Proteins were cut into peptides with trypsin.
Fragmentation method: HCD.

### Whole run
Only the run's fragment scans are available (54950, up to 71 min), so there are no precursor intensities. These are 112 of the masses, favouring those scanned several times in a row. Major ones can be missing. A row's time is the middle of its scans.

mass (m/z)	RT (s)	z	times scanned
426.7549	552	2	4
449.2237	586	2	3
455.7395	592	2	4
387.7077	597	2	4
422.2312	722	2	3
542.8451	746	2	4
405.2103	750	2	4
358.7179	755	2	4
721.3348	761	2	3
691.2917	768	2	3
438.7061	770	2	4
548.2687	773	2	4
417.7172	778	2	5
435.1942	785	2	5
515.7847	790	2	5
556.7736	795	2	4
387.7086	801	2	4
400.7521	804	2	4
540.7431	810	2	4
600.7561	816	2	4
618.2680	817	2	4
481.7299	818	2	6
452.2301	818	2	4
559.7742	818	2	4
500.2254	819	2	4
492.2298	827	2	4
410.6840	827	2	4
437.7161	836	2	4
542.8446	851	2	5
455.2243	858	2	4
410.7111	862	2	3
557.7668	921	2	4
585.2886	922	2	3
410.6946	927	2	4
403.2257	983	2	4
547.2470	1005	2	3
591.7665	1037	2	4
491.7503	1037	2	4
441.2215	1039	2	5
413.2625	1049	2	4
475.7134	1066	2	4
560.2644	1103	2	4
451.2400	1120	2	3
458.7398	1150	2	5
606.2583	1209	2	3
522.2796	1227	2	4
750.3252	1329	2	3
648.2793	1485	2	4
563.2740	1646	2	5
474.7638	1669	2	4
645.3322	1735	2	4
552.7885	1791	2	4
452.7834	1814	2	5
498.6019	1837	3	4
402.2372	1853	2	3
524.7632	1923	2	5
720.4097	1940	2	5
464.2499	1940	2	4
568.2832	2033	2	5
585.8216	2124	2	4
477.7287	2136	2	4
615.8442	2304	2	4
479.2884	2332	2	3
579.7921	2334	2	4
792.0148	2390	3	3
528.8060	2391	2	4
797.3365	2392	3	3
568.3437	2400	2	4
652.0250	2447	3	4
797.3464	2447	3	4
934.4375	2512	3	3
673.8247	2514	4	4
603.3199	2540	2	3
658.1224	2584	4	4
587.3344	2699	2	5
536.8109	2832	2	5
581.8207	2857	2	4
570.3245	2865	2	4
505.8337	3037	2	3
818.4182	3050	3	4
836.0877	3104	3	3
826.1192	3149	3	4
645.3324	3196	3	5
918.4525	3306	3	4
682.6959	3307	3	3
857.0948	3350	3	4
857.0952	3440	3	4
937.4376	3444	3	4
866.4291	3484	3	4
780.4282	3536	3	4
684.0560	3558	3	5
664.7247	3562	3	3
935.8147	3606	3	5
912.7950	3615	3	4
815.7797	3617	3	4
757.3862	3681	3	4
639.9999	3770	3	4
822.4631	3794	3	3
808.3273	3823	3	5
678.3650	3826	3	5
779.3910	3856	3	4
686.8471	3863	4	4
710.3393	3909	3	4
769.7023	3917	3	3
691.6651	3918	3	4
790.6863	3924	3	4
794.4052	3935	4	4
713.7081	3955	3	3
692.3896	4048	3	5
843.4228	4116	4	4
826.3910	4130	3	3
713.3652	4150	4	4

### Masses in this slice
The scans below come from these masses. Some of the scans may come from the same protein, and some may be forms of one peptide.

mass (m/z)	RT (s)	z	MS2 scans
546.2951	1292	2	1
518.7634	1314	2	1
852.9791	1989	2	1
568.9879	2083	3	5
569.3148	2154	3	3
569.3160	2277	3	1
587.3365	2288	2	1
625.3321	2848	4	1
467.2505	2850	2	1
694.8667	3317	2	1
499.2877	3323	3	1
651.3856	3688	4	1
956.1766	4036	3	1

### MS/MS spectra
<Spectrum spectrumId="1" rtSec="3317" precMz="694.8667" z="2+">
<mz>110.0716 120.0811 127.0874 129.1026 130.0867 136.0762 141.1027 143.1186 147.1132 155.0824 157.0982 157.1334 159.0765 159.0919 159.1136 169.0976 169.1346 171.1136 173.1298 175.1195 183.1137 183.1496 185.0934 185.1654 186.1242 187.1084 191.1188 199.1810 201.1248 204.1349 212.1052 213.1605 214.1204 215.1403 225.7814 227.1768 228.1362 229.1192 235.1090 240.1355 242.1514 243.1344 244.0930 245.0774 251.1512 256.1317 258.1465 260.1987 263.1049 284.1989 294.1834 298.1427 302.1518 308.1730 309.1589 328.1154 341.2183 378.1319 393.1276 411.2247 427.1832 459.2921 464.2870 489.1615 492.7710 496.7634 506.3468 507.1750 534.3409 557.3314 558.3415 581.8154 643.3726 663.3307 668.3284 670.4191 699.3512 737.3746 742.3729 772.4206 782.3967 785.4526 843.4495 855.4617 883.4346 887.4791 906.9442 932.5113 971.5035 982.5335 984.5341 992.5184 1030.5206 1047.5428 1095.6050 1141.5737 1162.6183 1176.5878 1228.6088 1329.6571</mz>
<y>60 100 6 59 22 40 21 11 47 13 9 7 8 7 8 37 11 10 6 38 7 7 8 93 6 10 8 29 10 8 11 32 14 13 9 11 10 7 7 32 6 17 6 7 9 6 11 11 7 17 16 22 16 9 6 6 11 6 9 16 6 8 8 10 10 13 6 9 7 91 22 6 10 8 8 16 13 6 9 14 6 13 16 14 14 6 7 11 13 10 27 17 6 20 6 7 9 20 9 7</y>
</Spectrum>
Rank 1: VLEDFDIPAELK
Match confidence: 0.99
Runners-up: nothing close
Peak annotations: 120.08 imm. F, 129.10 y1-H2O, 130.09 y1-NH3, 147.11 y1, 185.17 a2, 213.16 b2, 260.20 y2, 298.14 internal PAE, 378.13 internal DFD, 411.22 internal IPAE, 507.18 internal EDFD, 557.33 y5, 670.42 y6, 785.45 y7, 932.51 y8, 1030.52 y9-NH3, 1047.54 y9, 1176.59 y10

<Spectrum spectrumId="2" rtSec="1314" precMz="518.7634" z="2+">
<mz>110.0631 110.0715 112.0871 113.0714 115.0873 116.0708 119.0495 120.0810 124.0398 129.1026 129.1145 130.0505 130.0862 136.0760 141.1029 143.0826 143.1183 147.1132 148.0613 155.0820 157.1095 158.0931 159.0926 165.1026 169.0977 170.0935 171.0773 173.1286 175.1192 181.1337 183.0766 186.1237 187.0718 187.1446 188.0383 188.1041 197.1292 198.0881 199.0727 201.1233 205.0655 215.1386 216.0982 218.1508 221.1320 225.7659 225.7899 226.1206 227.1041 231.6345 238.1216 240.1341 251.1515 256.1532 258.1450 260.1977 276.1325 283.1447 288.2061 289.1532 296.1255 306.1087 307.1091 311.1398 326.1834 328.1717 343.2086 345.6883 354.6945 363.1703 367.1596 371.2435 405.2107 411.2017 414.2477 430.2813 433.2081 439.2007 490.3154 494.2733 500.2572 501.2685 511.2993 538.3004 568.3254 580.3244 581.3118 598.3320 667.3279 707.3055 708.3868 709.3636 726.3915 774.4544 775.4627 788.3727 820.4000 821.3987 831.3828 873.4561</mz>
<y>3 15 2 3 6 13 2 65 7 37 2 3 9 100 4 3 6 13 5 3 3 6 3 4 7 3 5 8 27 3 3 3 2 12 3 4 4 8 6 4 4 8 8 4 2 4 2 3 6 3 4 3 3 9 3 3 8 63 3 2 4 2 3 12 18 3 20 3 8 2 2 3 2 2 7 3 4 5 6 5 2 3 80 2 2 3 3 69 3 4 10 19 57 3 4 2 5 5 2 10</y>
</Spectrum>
Rank 1: YFQSPAPAR
Match confidence: 0.99
Runners-up: nothing close
Peak annotations: 112.09 imm. R-NH3, 120.08 imm. F, 129.11 imm. R, 136.08 imm. Y, 141.10 internal PA-CO, 157.11 y1-H2O, 158.09 y1-NH3, 169.10 internal PA, 175.12 y1, 188.10 internal QS-CO, 198.09 internal QS-H2O, 216.10 internal QS, 240.13 internal APA, 256.15 y5++, 276.13 internal FQ, 283.14 a2, 311.14 b2, 326.18 y3-NH3, 343.21 y3, 354.69 y7-H2O++, 411.20 a3, 414.25 y4, 439.20 b3, 494.27 y5-NH3, 511.30 y5, 580.32 y6-H2O, 598.33 y6, 708.39 y7-H2O, 709.36 y7-NH3, 726.39 y7, 873.46 y8

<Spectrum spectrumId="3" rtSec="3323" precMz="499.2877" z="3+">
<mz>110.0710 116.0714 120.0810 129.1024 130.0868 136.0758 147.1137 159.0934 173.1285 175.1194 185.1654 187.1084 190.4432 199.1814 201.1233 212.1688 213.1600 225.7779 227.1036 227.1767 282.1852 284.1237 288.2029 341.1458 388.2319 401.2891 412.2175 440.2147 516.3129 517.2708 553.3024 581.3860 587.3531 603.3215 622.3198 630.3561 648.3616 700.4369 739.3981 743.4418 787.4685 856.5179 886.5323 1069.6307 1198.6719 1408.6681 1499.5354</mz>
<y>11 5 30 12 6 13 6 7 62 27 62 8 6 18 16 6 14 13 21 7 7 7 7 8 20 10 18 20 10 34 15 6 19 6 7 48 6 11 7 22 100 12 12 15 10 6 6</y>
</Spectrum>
Rank 1: SLPEGGVLLLENVR
Match confidence: 0.99
Runners-up: nothing close
Peak annotations: 173.13 a2, 175.12 y1, 201.12 b2, 284.12 internal PEG, 341.15 internal PEGG, 388.23 y3, 440.21 internal PEGGV, 517.27 y4, 622.32 b7-H2O, 630.36 y5, 648.36 y12++, 743.44 y6, 856.52 y7, 1069.63 y10, 1198.67 y11

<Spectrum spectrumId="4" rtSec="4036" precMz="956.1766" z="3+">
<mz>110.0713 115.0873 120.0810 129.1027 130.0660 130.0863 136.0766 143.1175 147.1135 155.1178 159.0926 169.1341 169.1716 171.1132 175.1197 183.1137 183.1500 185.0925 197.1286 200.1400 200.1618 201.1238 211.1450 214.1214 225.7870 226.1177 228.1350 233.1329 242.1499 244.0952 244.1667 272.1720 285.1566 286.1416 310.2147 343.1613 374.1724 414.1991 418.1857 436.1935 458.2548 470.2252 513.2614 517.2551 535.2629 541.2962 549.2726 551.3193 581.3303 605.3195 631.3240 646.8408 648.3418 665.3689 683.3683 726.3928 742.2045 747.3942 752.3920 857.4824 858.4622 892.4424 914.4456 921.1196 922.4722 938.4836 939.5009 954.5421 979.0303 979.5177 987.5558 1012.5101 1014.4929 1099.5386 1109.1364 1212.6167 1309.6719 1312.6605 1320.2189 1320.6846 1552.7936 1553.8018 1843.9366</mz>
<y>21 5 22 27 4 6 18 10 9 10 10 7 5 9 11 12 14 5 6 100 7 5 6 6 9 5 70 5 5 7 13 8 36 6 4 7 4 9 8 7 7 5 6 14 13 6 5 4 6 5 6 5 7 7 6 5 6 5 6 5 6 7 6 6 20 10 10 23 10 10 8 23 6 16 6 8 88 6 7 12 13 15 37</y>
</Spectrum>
Rank 1: NIGLGLDQVLPGHGSVPLSPYFFWPR
Match confidence: 0.99
Runners-up: nothing close
Peak annotations: 110.07 imm. H, 120.08 imm. F, 136.08 imm. Y, 143.12 internal IG-CO, 159.09 imm. W, 169.13 internal VP-CO, 171.11 internal IG, 175.12 y1, 183.11 internal LS-H2O, 183.15 internal LP-CO, 185.09 internal SP, 197.13 internal VP, 200.14 a2, 201.12 internal LS, 211.15 internal LP, 228.14 b2, 244.10 internal DQ, 272.17 y2, 285.16 b3, 286.14 internal GLD, 310.21 internal VLP, 343.16 internal DQV, 414.20 internal GLDQ, 436.19 internal PGHGS, 458.25 y3, 535.26 internal PGHGSV, 551.32 b6-NH3, 605.32 y4, 665.37 b7-H2O, 683.37 b7, 752.39 y5, 922.47 y16++, 1012.51 y7, 1099.54 y8, 1212.62 y9, 1309.67 y10, 1552.79 y13, 1553.80 y13 isotope, 1843.94 y16

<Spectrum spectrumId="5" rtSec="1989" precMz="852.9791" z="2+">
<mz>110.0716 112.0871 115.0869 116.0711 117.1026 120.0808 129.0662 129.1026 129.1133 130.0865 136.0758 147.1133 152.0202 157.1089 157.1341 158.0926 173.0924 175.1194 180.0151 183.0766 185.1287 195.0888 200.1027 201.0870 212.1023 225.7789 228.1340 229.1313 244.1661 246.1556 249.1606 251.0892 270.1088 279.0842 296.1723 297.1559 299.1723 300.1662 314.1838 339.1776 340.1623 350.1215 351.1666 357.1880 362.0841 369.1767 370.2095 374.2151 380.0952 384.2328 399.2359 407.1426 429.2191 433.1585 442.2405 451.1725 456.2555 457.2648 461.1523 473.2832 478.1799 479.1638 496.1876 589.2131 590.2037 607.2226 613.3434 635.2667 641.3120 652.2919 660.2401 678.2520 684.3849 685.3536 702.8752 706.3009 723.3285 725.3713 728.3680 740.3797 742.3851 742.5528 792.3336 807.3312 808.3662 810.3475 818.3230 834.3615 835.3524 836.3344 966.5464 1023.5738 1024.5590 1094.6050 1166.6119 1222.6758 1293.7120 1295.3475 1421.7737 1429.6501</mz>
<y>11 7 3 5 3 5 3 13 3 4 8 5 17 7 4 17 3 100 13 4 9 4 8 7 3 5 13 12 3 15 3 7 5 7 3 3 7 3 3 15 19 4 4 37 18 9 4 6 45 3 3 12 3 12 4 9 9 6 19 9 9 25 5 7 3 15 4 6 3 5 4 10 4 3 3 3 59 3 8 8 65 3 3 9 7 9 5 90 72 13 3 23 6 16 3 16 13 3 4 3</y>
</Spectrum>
Rank 1: IAVQAGAAGIIVSNHGAR
Match confidence: 0.50
Runners-up: LAVQAGAAGIIVSNHGAR - 0.50
These differ only by I and L, which have the same mass.
Peak annotations, assuming the first: 110.07 imm. H, 112.09 imm. R-NH3, 129.11 imm. R, 157.11 y1-H2O, 157.13 a2, 158.09 y1-NH3, 175.12 y1, 185.13 b2, 200.10 internal AGA, 229.13 y2-NH3, 246.16 y2, 299.17 internal AVQ, 370.21 internal AVQA, 641.31 y6, 702.88 y15-NH3++, 740.38 y7, 966.55 y9, 1023.57 y10, 1094.61 y11, 1222.68 y13, 1293.71 y14, 1421.77 y15

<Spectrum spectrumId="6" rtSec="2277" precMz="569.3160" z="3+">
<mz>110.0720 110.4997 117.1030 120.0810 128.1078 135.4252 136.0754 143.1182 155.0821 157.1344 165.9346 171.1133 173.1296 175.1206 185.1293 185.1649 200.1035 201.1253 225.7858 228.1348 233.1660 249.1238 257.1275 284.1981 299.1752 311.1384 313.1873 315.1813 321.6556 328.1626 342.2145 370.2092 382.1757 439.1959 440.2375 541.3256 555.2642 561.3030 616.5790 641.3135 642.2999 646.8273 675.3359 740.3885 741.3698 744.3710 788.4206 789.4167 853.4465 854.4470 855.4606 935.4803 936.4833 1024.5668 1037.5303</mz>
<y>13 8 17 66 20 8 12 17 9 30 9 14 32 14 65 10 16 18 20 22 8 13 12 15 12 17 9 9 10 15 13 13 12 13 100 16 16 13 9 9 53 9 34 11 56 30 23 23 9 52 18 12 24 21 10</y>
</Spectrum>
Rank 1: IAVQAGAAGIIVSN(deam)HGAR
Match confidence: 0.50
Runners-up: LAVQAGAAGIIVSN(deam)HGAR - 0.50
These differ only by I and L, which have the same mass.
Peak annotations, assuming the first: 110.07 imm. H, 143.12 internal AV-CO, 157.13 a2, 171.11 internal AV, 175.12 y1, 185.13 b2, 200.10 internal QA, 228.13 internal VQ, 257.13 internal QAG, 284.20 b3, 299.18 internal AVQ, 313.19 internal AAGI, 321.66 y6++, 328.16 internal QAGA, 370.21 internal AVQA, 439.20 internal VSN(deam)H, 440.24 y4, 555.26 y5, 642.30 y6, 741.37 y7, 788.42 y17-NH3++, 854.45 y8, 1024.57 y10

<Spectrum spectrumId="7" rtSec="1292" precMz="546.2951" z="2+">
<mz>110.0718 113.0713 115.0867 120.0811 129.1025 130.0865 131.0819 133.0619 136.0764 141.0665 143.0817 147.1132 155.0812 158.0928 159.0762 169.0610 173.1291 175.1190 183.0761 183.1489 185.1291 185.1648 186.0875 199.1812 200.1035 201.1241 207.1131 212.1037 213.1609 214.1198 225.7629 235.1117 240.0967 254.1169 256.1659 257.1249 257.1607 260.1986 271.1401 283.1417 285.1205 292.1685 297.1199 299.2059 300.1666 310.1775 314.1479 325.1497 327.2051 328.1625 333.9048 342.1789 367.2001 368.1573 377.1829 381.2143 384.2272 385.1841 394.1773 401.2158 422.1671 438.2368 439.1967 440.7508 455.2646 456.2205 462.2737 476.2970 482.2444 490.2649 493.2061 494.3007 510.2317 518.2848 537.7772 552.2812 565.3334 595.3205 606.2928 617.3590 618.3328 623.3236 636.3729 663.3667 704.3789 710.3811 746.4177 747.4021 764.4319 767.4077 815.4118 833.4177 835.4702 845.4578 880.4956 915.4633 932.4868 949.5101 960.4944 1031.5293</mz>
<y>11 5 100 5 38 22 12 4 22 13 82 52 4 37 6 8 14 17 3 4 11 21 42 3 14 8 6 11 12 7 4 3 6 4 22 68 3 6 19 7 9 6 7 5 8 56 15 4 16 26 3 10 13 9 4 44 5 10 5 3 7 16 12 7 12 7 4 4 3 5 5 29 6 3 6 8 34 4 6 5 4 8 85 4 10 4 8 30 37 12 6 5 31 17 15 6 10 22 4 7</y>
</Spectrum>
Rank 1: AANAQAALAYK
Match confidence: 0.99
Runners-up: nothing close
Peak annotations: 115.09 a2, 129.10 y1-H2O, 130.09 y1-NH3, 136.08 imm. Y, 143.08 b2, 147.11 y1, 158.09 internal AN-CO, 185.13 internal AL, 186.09 internal AN, 200.10 internal AQ, 240.10 b3-NH3, 256.17 internal AAL, 257.12 b3, 271.14 internal AQA, 292.17 y2-H2O, 300.17 a4, 310.18 y2, 314.15 internal NAQ, 327.21 internal AALA, 328.16 b4, 342.18 internal AQAA, 381.21 y3, 384.23 internal QAAL, 385.18 internal ANAQ, 439.20 b5-NH3, 456.22 b5, 494.30 y4, 510.23 b6-NH3, 565.33 y5, 636.37 y6, 747.40 y7-NH3, 764.43 y7, 835.47 y8, 932.49 y9-NH3, 949.51 y9

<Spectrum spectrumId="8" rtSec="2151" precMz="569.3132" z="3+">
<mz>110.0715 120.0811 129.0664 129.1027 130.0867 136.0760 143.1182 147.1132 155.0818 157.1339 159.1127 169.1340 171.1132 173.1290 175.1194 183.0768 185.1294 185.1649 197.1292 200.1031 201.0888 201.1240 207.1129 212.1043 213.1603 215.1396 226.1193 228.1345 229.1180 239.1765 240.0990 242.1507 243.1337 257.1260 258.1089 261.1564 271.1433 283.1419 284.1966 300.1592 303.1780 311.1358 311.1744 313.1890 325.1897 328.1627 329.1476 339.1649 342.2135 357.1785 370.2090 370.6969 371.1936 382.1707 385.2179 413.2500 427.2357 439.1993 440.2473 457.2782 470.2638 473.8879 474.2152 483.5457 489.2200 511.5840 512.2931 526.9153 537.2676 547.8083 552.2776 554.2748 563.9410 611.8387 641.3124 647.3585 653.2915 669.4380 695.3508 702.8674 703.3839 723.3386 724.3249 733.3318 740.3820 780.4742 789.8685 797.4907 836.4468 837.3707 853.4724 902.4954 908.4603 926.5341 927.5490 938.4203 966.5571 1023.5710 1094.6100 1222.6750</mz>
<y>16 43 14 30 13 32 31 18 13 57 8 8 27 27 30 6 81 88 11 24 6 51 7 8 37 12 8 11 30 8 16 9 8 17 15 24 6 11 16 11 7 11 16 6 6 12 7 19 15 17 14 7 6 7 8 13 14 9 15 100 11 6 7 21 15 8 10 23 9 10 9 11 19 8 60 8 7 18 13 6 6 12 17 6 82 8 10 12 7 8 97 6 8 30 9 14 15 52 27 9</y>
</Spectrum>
Rank 1: IAVQ(deam)AGAAGIIVSNHGAR
Match confidence: 0.35
Runners-up: LAVQ(deam)AGAAGIIVSNHGAR - 0.35; IAVQAGAAGIIVSNHGAR as its M+1 isotope - 0.25
Peak annotations, assuming the first: 110.07 imm. H, 157.13 a2, 175.12 y1, 185.13 b2, 200.10 internal AGA, 242.15 internal AGI, 257.13 internal GAAG, 258.11 internal Q(deam)AG, 284.20 b3, 303.18 y3, 313.19 internal AAGI, 329.15 internal Q(deam)AGA, 357.18 internal VQ(deam)AG, 370.70 y7++, 371.19 internal AVQ(deam)A, 427.24 y8++, 512.29 y10++, 547.81 y11++, 554.27 y5, 611.84 y13++, 641.31 y6, 647.36 y14++, 702.87 y15-H2O++, 740.38 b9, 836.45 b10-NH3, 853.47 b10, 966.56 b11, 1023.57 y10, 1094.61 y11, 1222.68 y13

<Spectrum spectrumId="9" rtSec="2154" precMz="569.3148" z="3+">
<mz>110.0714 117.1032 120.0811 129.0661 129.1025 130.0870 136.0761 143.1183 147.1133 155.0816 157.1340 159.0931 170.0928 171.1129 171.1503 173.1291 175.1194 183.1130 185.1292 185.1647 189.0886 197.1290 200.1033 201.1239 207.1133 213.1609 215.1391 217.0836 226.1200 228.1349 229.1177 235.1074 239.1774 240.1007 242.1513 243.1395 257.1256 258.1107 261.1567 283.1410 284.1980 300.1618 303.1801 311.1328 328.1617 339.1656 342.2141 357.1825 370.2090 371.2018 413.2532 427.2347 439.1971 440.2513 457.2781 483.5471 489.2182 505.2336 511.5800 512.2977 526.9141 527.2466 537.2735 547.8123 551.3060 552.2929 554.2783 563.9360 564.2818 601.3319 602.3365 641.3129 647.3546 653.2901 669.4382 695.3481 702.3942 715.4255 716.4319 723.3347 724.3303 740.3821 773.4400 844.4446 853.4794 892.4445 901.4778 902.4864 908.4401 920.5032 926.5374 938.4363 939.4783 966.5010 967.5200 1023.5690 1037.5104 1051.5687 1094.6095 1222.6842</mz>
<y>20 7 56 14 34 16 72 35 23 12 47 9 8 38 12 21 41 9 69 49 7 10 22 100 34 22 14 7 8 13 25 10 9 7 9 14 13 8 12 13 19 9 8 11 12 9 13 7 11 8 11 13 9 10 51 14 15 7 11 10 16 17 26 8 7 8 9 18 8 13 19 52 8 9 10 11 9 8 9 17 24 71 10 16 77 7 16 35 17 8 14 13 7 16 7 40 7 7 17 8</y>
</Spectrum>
Rank 1: IAVQ(deam)AGAAGIIVSNHGAR
Match confidence: 0.40
Runners-up: LAVQ(deam)AGAAGIIVSNHGAR - 0.40; IAVQAGAAGIIVSNHGAR as its M+1 isotope - 0.15
Peak annotations, assuming the first: 110.07 imm. H, 157.13 a2, 175.12 y1, 185.13 b2, 200.10 internal AGA, 242.15 internal AGI, 257.13 internal GAAG, 258.11 internal Q(deam)AG, 284.20 b3, 303.18 y3, 427.23 y8++, 512.30 y10++, 547.81 y11++, 554.28 y5, 641.31 y6, 647.35 y14++, 702.39 b15++, 740.38 b9, 853.48 b10, 1023.57 y10, 1094.61 y11, 1222.68 y13

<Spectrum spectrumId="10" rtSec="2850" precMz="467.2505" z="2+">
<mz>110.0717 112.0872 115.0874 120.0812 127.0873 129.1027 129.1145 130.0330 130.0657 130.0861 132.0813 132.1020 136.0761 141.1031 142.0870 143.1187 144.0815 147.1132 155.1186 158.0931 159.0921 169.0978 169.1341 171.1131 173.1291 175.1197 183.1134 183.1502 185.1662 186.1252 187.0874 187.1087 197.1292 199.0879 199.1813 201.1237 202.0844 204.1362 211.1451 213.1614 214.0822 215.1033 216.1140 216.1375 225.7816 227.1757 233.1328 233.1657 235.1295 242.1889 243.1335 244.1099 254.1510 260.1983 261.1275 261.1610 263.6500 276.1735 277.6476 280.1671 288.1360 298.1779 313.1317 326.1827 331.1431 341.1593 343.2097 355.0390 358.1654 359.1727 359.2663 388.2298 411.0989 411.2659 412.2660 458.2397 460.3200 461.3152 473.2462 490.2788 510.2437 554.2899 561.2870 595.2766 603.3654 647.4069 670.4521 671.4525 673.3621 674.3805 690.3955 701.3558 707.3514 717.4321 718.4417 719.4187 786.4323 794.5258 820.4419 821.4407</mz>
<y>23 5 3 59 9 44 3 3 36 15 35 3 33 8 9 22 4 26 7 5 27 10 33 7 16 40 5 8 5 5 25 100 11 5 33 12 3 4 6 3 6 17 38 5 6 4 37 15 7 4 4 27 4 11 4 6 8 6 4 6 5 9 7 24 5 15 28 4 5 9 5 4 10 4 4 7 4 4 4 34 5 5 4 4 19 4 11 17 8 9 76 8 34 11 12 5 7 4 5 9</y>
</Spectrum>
Rank 1: GWSLFPAR
Match confidence: 0.99
Runners-up: nothing close
Peak annotations: 112.09 imm. R-NH3, 120.08 imm. F, 129.11 imm. R, 158.09 y1-NH3, 159.09 imm. W, 175.12 y1, 216.11 a2, 244.11 b2, 313.13 b3-H2O, 326.18 y3-NH3, 331.14 b3, 343.21 y3, 490.28 y4, 603.37 y5, 673.36 y6-NH3, 690.40 y6

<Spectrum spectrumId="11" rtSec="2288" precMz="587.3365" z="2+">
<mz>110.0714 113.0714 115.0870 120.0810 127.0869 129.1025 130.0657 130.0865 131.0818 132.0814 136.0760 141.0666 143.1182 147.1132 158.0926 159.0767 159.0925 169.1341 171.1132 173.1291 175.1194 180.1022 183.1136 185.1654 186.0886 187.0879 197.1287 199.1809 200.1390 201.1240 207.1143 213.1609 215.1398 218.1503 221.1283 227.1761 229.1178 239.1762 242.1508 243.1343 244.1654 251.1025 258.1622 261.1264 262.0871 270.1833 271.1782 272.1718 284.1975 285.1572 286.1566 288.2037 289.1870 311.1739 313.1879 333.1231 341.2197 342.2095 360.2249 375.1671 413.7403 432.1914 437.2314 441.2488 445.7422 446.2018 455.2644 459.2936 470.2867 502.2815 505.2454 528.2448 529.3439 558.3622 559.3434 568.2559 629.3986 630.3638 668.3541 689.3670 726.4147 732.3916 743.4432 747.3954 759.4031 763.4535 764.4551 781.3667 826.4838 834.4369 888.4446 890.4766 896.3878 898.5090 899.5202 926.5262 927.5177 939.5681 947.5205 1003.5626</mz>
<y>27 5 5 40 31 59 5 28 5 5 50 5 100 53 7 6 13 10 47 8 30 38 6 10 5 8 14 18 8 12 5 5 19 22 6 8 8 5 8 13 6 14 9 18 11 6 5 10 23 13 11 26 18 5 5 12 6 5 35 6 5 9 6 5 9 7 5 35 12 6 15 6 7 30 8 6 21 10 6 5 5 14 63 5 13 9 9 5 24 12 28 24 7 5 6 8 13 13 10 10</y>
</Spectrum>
Rank 1: GILM(ox)NAVVAAAK
Match confidence: 0.99
Runners-up: nothing close
Peak annotations: 129.10 y1-H2O, 130.09 y1-NH3, 143.12 a2, 147.11 y1, 171.11 b2, 200.14 y2-H2O, 201.12 y2-NH3, 218.15 y2, 242.15 internal VAA, 270.18 internal AVV, 271.18 y3-H2O, 284.20 b3, 285.16 internal NAV, 289.19 y3, 313.19 internal VAAA, 333.12 internal M(ox)NA, 341.22 internal AVVA, 360.22 y4, 413.74 y9-CH4SO++, 432.19 internal M(ox)NAV, 437.23 y9-NH3++, 445.74 y9++, 459.29 y5, 470.29 y10-CH4SO++, 502.28 y10++, 528.24 b5-NH3, 558.36 y6, 629.40 y7, 726.41 y8-NH3, 743.44 y8, 826.48 y9-CH4SO, 890.48 y9, 939.57 y10-CH4SO, 1003.56 y10

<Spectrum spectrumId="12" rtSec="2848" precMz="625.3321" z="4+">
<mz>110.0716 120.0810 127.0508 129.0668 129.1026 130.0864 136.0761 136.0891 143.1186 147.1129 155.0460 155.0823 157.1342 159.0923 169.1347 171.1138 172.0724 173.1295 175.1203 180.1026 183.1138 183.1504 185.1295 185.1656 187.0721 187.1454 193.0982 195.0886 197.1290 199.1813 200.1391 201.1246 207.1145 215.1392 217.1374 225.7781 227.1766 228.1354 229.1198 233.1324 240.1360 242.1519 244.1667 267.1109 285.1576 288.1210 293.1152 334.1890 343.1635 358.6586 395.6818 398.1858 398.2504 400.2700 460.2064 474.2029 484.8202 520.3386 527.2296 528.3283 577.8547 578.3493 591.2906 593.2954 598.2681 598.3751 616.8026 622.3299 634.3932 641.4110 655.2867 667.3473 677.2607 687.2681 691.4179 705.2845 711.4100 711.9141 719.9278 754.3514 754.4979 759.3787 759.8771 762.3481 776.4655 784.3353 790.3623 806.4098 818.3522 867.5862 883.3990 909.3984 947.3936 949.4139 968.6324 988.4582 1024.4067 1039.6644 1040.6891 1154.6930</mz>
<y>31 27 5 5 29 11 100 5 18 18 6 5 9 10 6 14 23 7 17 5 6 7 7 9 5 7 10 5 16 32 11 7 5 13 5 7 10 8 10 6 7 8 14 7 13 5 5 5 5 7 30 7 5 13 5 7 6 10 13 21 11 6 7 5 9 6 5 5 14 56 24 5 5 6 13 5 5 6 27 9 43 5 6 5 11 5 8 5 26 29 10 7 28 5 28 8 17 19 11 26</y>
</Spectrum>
Rank 1: LM(ox)HEAGYELGNLDATLILQRPK
Match confidence: 0.99
Runners-up: nothing close
Peak annotations: 110.07 imm. H, 129.07 internal AG, 129.10 y1-H2O, 130.09 y1-NH3, 136.08 imm. Y, 143.12 internal LG-CO, 147.11 y1, 171.11 internal LG, 172.07 internal GN, 187.07 internal DA, 187.15 internal TL-CO, 197.13 b2-CH4SO, 199.18 internal LI-CO, 200.14 internal NL-CO, 201.12 internal LD-CO, 215.14 internal TL, 227.18 internal LI, 228.14 internal NL, 229.12 internal LD, 233.13 a2, 242.15 internal LQ, 244.17 y2, 267.11 internal HE, 285.16 internal LGN, 288.12 internal DAT, 293.12 internal YE, 334.19 b3-CH4SO, 343.16 internal NLD, 398.19 b3, 398.25 internal LQR, 400.27 y3, 474.20 b8++, 484.82 y8++, 520.34 y9++, 527.23 b4, 528.33 y4, 577.85 y10++, 591.29 b6-CH4SO, 598.27 b5, 634.39 y11++, 641.41 y5, 655.29 b6, 691.42 y12++, 711.41 y13-NH3++, 711.91 y13-NH3++ isotope, 719.93 y13++, 754.35 b7-CH4SO, 754.50 y6, 776.47 y14++, 790.36 a7, 818.35 b7, 867.59 y7, 883.40 b8-CH4SO, 947.39 b8, 968.63 y8, 1039.66 y9, 1154.69 y10

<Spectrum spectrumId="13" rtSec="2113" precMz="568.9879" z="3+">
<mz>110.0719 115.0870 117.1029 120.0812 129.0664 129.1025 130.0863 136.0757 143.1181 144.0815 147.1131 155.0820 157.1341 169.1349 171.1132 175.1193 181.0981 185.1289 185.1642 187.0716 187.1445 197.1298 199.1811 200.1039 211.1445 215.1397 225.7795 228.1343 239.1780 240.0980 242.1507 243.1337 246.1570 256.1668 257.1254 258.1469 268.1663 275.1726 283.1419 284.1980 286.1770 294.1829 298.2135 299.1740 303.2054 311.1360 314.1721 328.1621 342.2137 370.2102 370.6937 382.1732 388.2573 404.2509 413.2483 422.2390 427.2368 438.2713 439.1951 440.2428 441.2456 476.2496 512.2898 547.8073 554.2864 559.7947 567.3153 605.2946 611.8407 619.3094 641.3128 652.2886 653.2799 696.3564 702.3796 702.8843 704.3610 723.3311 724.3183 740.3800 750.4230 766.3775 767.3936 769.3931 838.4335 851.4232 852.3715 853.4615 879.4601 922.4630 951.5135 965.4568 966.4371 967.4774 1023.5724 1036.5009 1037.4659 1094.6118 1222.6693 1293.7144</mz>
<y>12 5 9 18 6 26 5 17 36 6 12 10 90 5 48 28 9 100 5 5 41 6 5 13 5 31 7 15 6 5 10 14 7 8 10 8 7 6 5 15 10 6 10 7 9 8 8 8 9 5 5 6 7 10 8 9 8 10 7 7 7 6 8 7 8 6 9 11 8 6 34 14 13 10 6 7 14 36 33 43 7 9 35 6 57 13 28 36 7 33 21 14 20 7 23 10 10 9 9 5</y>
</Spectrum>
Rank 1: IAVQAGAAGIIVSNHGAR
Match confidence: 0.50
Runners-up: LAVQAGAAGIIVSNHGAR - 0.50
These differ only by I and L, which have the same mass.
Peak annotations, assuming the first: 110.07 imm. H, 157.13 a2, 175.12 y1, 185.13 b2, 200.10 internal AGA, 242.15 internal AGI, 246.16 y2, 257.13 internal QAG, 284.20 b3, 299.17 internal AVQ, 328.16 internal QAGA, 370.21 internal AVQA, 370.69 y7++, 427.24 y8++, 440.24 y4, 512.29 y10++, 547.81 y11++, 554.29 y5, 611.84 y13++, 641.31 y6, 702.38 y15-H2O++, 702.88 y15-H2O++ isotope, 740.38 y7, 853.46 y8, 1023.57 y10, 1094.61 y11, 1222.67 y13, 1293.71 y14
Probably co-isolated: ALIAAEYTGVK [z=2] - 147.11 y1, 298.21 b3, 303.21 y3, 404.25 y4, 567.32 y5, 696.36 y6, 767.39 y7, 838.43 y8, 951.51 y9

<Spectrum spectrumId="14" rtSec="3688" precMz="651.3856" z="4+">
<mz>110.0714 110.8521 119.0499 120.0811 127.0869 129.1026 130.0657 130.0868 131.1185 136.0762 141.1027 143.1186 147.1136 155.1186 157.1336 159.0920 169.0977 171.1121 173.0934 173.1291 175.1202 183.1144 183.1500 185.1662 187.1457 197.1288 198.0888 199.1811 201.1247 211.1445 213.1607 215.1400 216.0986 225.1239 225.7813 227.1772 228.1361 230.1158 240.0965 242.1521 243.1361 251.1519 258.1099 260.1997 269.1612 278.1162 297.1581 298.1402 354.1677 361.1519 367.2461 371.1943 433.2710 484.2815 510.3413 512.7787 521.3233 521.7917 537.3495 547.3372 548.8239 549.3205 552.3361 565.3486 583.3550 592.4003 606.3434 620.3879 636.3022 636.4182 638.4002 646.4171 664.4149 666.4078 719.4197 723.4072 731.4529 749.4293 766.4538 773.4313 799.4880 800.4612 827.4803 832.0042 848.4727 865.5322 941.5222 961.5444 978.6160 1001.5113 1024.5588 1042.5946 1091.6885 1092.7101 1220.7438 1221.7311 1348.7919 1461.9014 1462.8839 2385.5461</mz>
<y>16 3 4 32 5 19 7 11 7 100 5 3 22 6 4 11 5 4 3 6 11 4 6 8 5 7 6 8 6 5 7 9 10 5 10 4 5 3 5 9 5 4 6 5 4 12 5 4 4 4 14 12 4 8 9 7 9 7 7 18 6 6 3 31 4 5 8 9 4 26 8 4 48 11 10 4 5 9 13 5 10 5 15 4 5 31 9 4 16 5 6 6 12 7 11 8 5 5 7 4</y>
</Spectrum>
Rank 1: RPIPTVYNTVLQELIVQQHLIK
Match confidence: 0.99
Runners-up: nothing close
Peak annotations: 110.07 imm. H, 129.10 y1-H2O, 130.09 y1-NH3, 136.08 imm. Y, 147.11 y1, 173.13 internal TV-CO, 175.12 b3-H2O++, 183.11 internal TV-H2O, 183.15 internal PI-CO, 185.17 internal VL-CO, 187.15 y3++, 198.09 internal NT-H2O, 199.18 internal LI-CO, 201.12 internal TV, 211.14 internal PI, 213.16 internal VL, 215.14 internal EL-CO, 216.10 internal NT, 225.12 internal EL-H2O, 227.18 internal LI, 228.14 internal VQ, 230.12 internal QE-CO, 242.15 internal LQ, 243.14 internal EL, 251.15 internal HL, 258.11 internal QE, 260.20 y2, 278.12 internal YN, 367.25 b3, 371.19 internal LQE, 433.27 y7++, 484.28 internal LQEL, 510.34 y4, 512.78 b9-H2O++, 521.79 b9++, 537.35 a5, 547.34 b5-H2O, 565.35 b5, 636.42 a6, 638.40 y5, 646.42 b6-H2O, 664.41 b6, 731.45 y12++, 749.43 y6-NH3, 766.45 y6, 799.49 a7, 827.48 b7, 865.53 y7, 941.52 b8, 961.54 y16-NH3++, 978.62 y8, 1024.56 b9-H2O, 1091.69 y9, 1220.74 y10, 1348.79 y11, 1461.90 y12

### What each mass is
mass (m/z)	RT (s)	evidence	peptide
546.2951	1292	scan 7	AANAQAALAYK
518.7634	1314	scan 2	YFQSPAPAR
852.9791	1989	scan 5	IAVQAGAAGIIVSNHGAR (I or L uncertain)
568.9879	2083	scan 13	IAVQAGAAGIIVSNHGAR (I or L uncertain)
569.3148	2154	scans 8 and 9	IAVQ(deam)AGAAGIIVSNHGAR (I or L uncertain)
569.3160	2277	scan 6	IAVQAGAAGIIVSN(deam)HGAR (I or L uncertain)
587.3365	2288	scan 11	GILM(ox)NAVVAAAK
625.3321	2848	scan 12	LM(ox)HEAGYELGNLDATLILQRPK
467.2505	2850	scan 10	GWSLFPAR
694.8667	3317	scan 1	VLEDFDIPAELK
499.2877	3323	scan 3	SLPEGGVLLLENVR
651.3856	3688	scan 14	RPIPTVYNTVLQELIVQQHLIK
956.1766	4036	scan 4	NIGLGLDQVLPGHGSVPLSPYFFWPR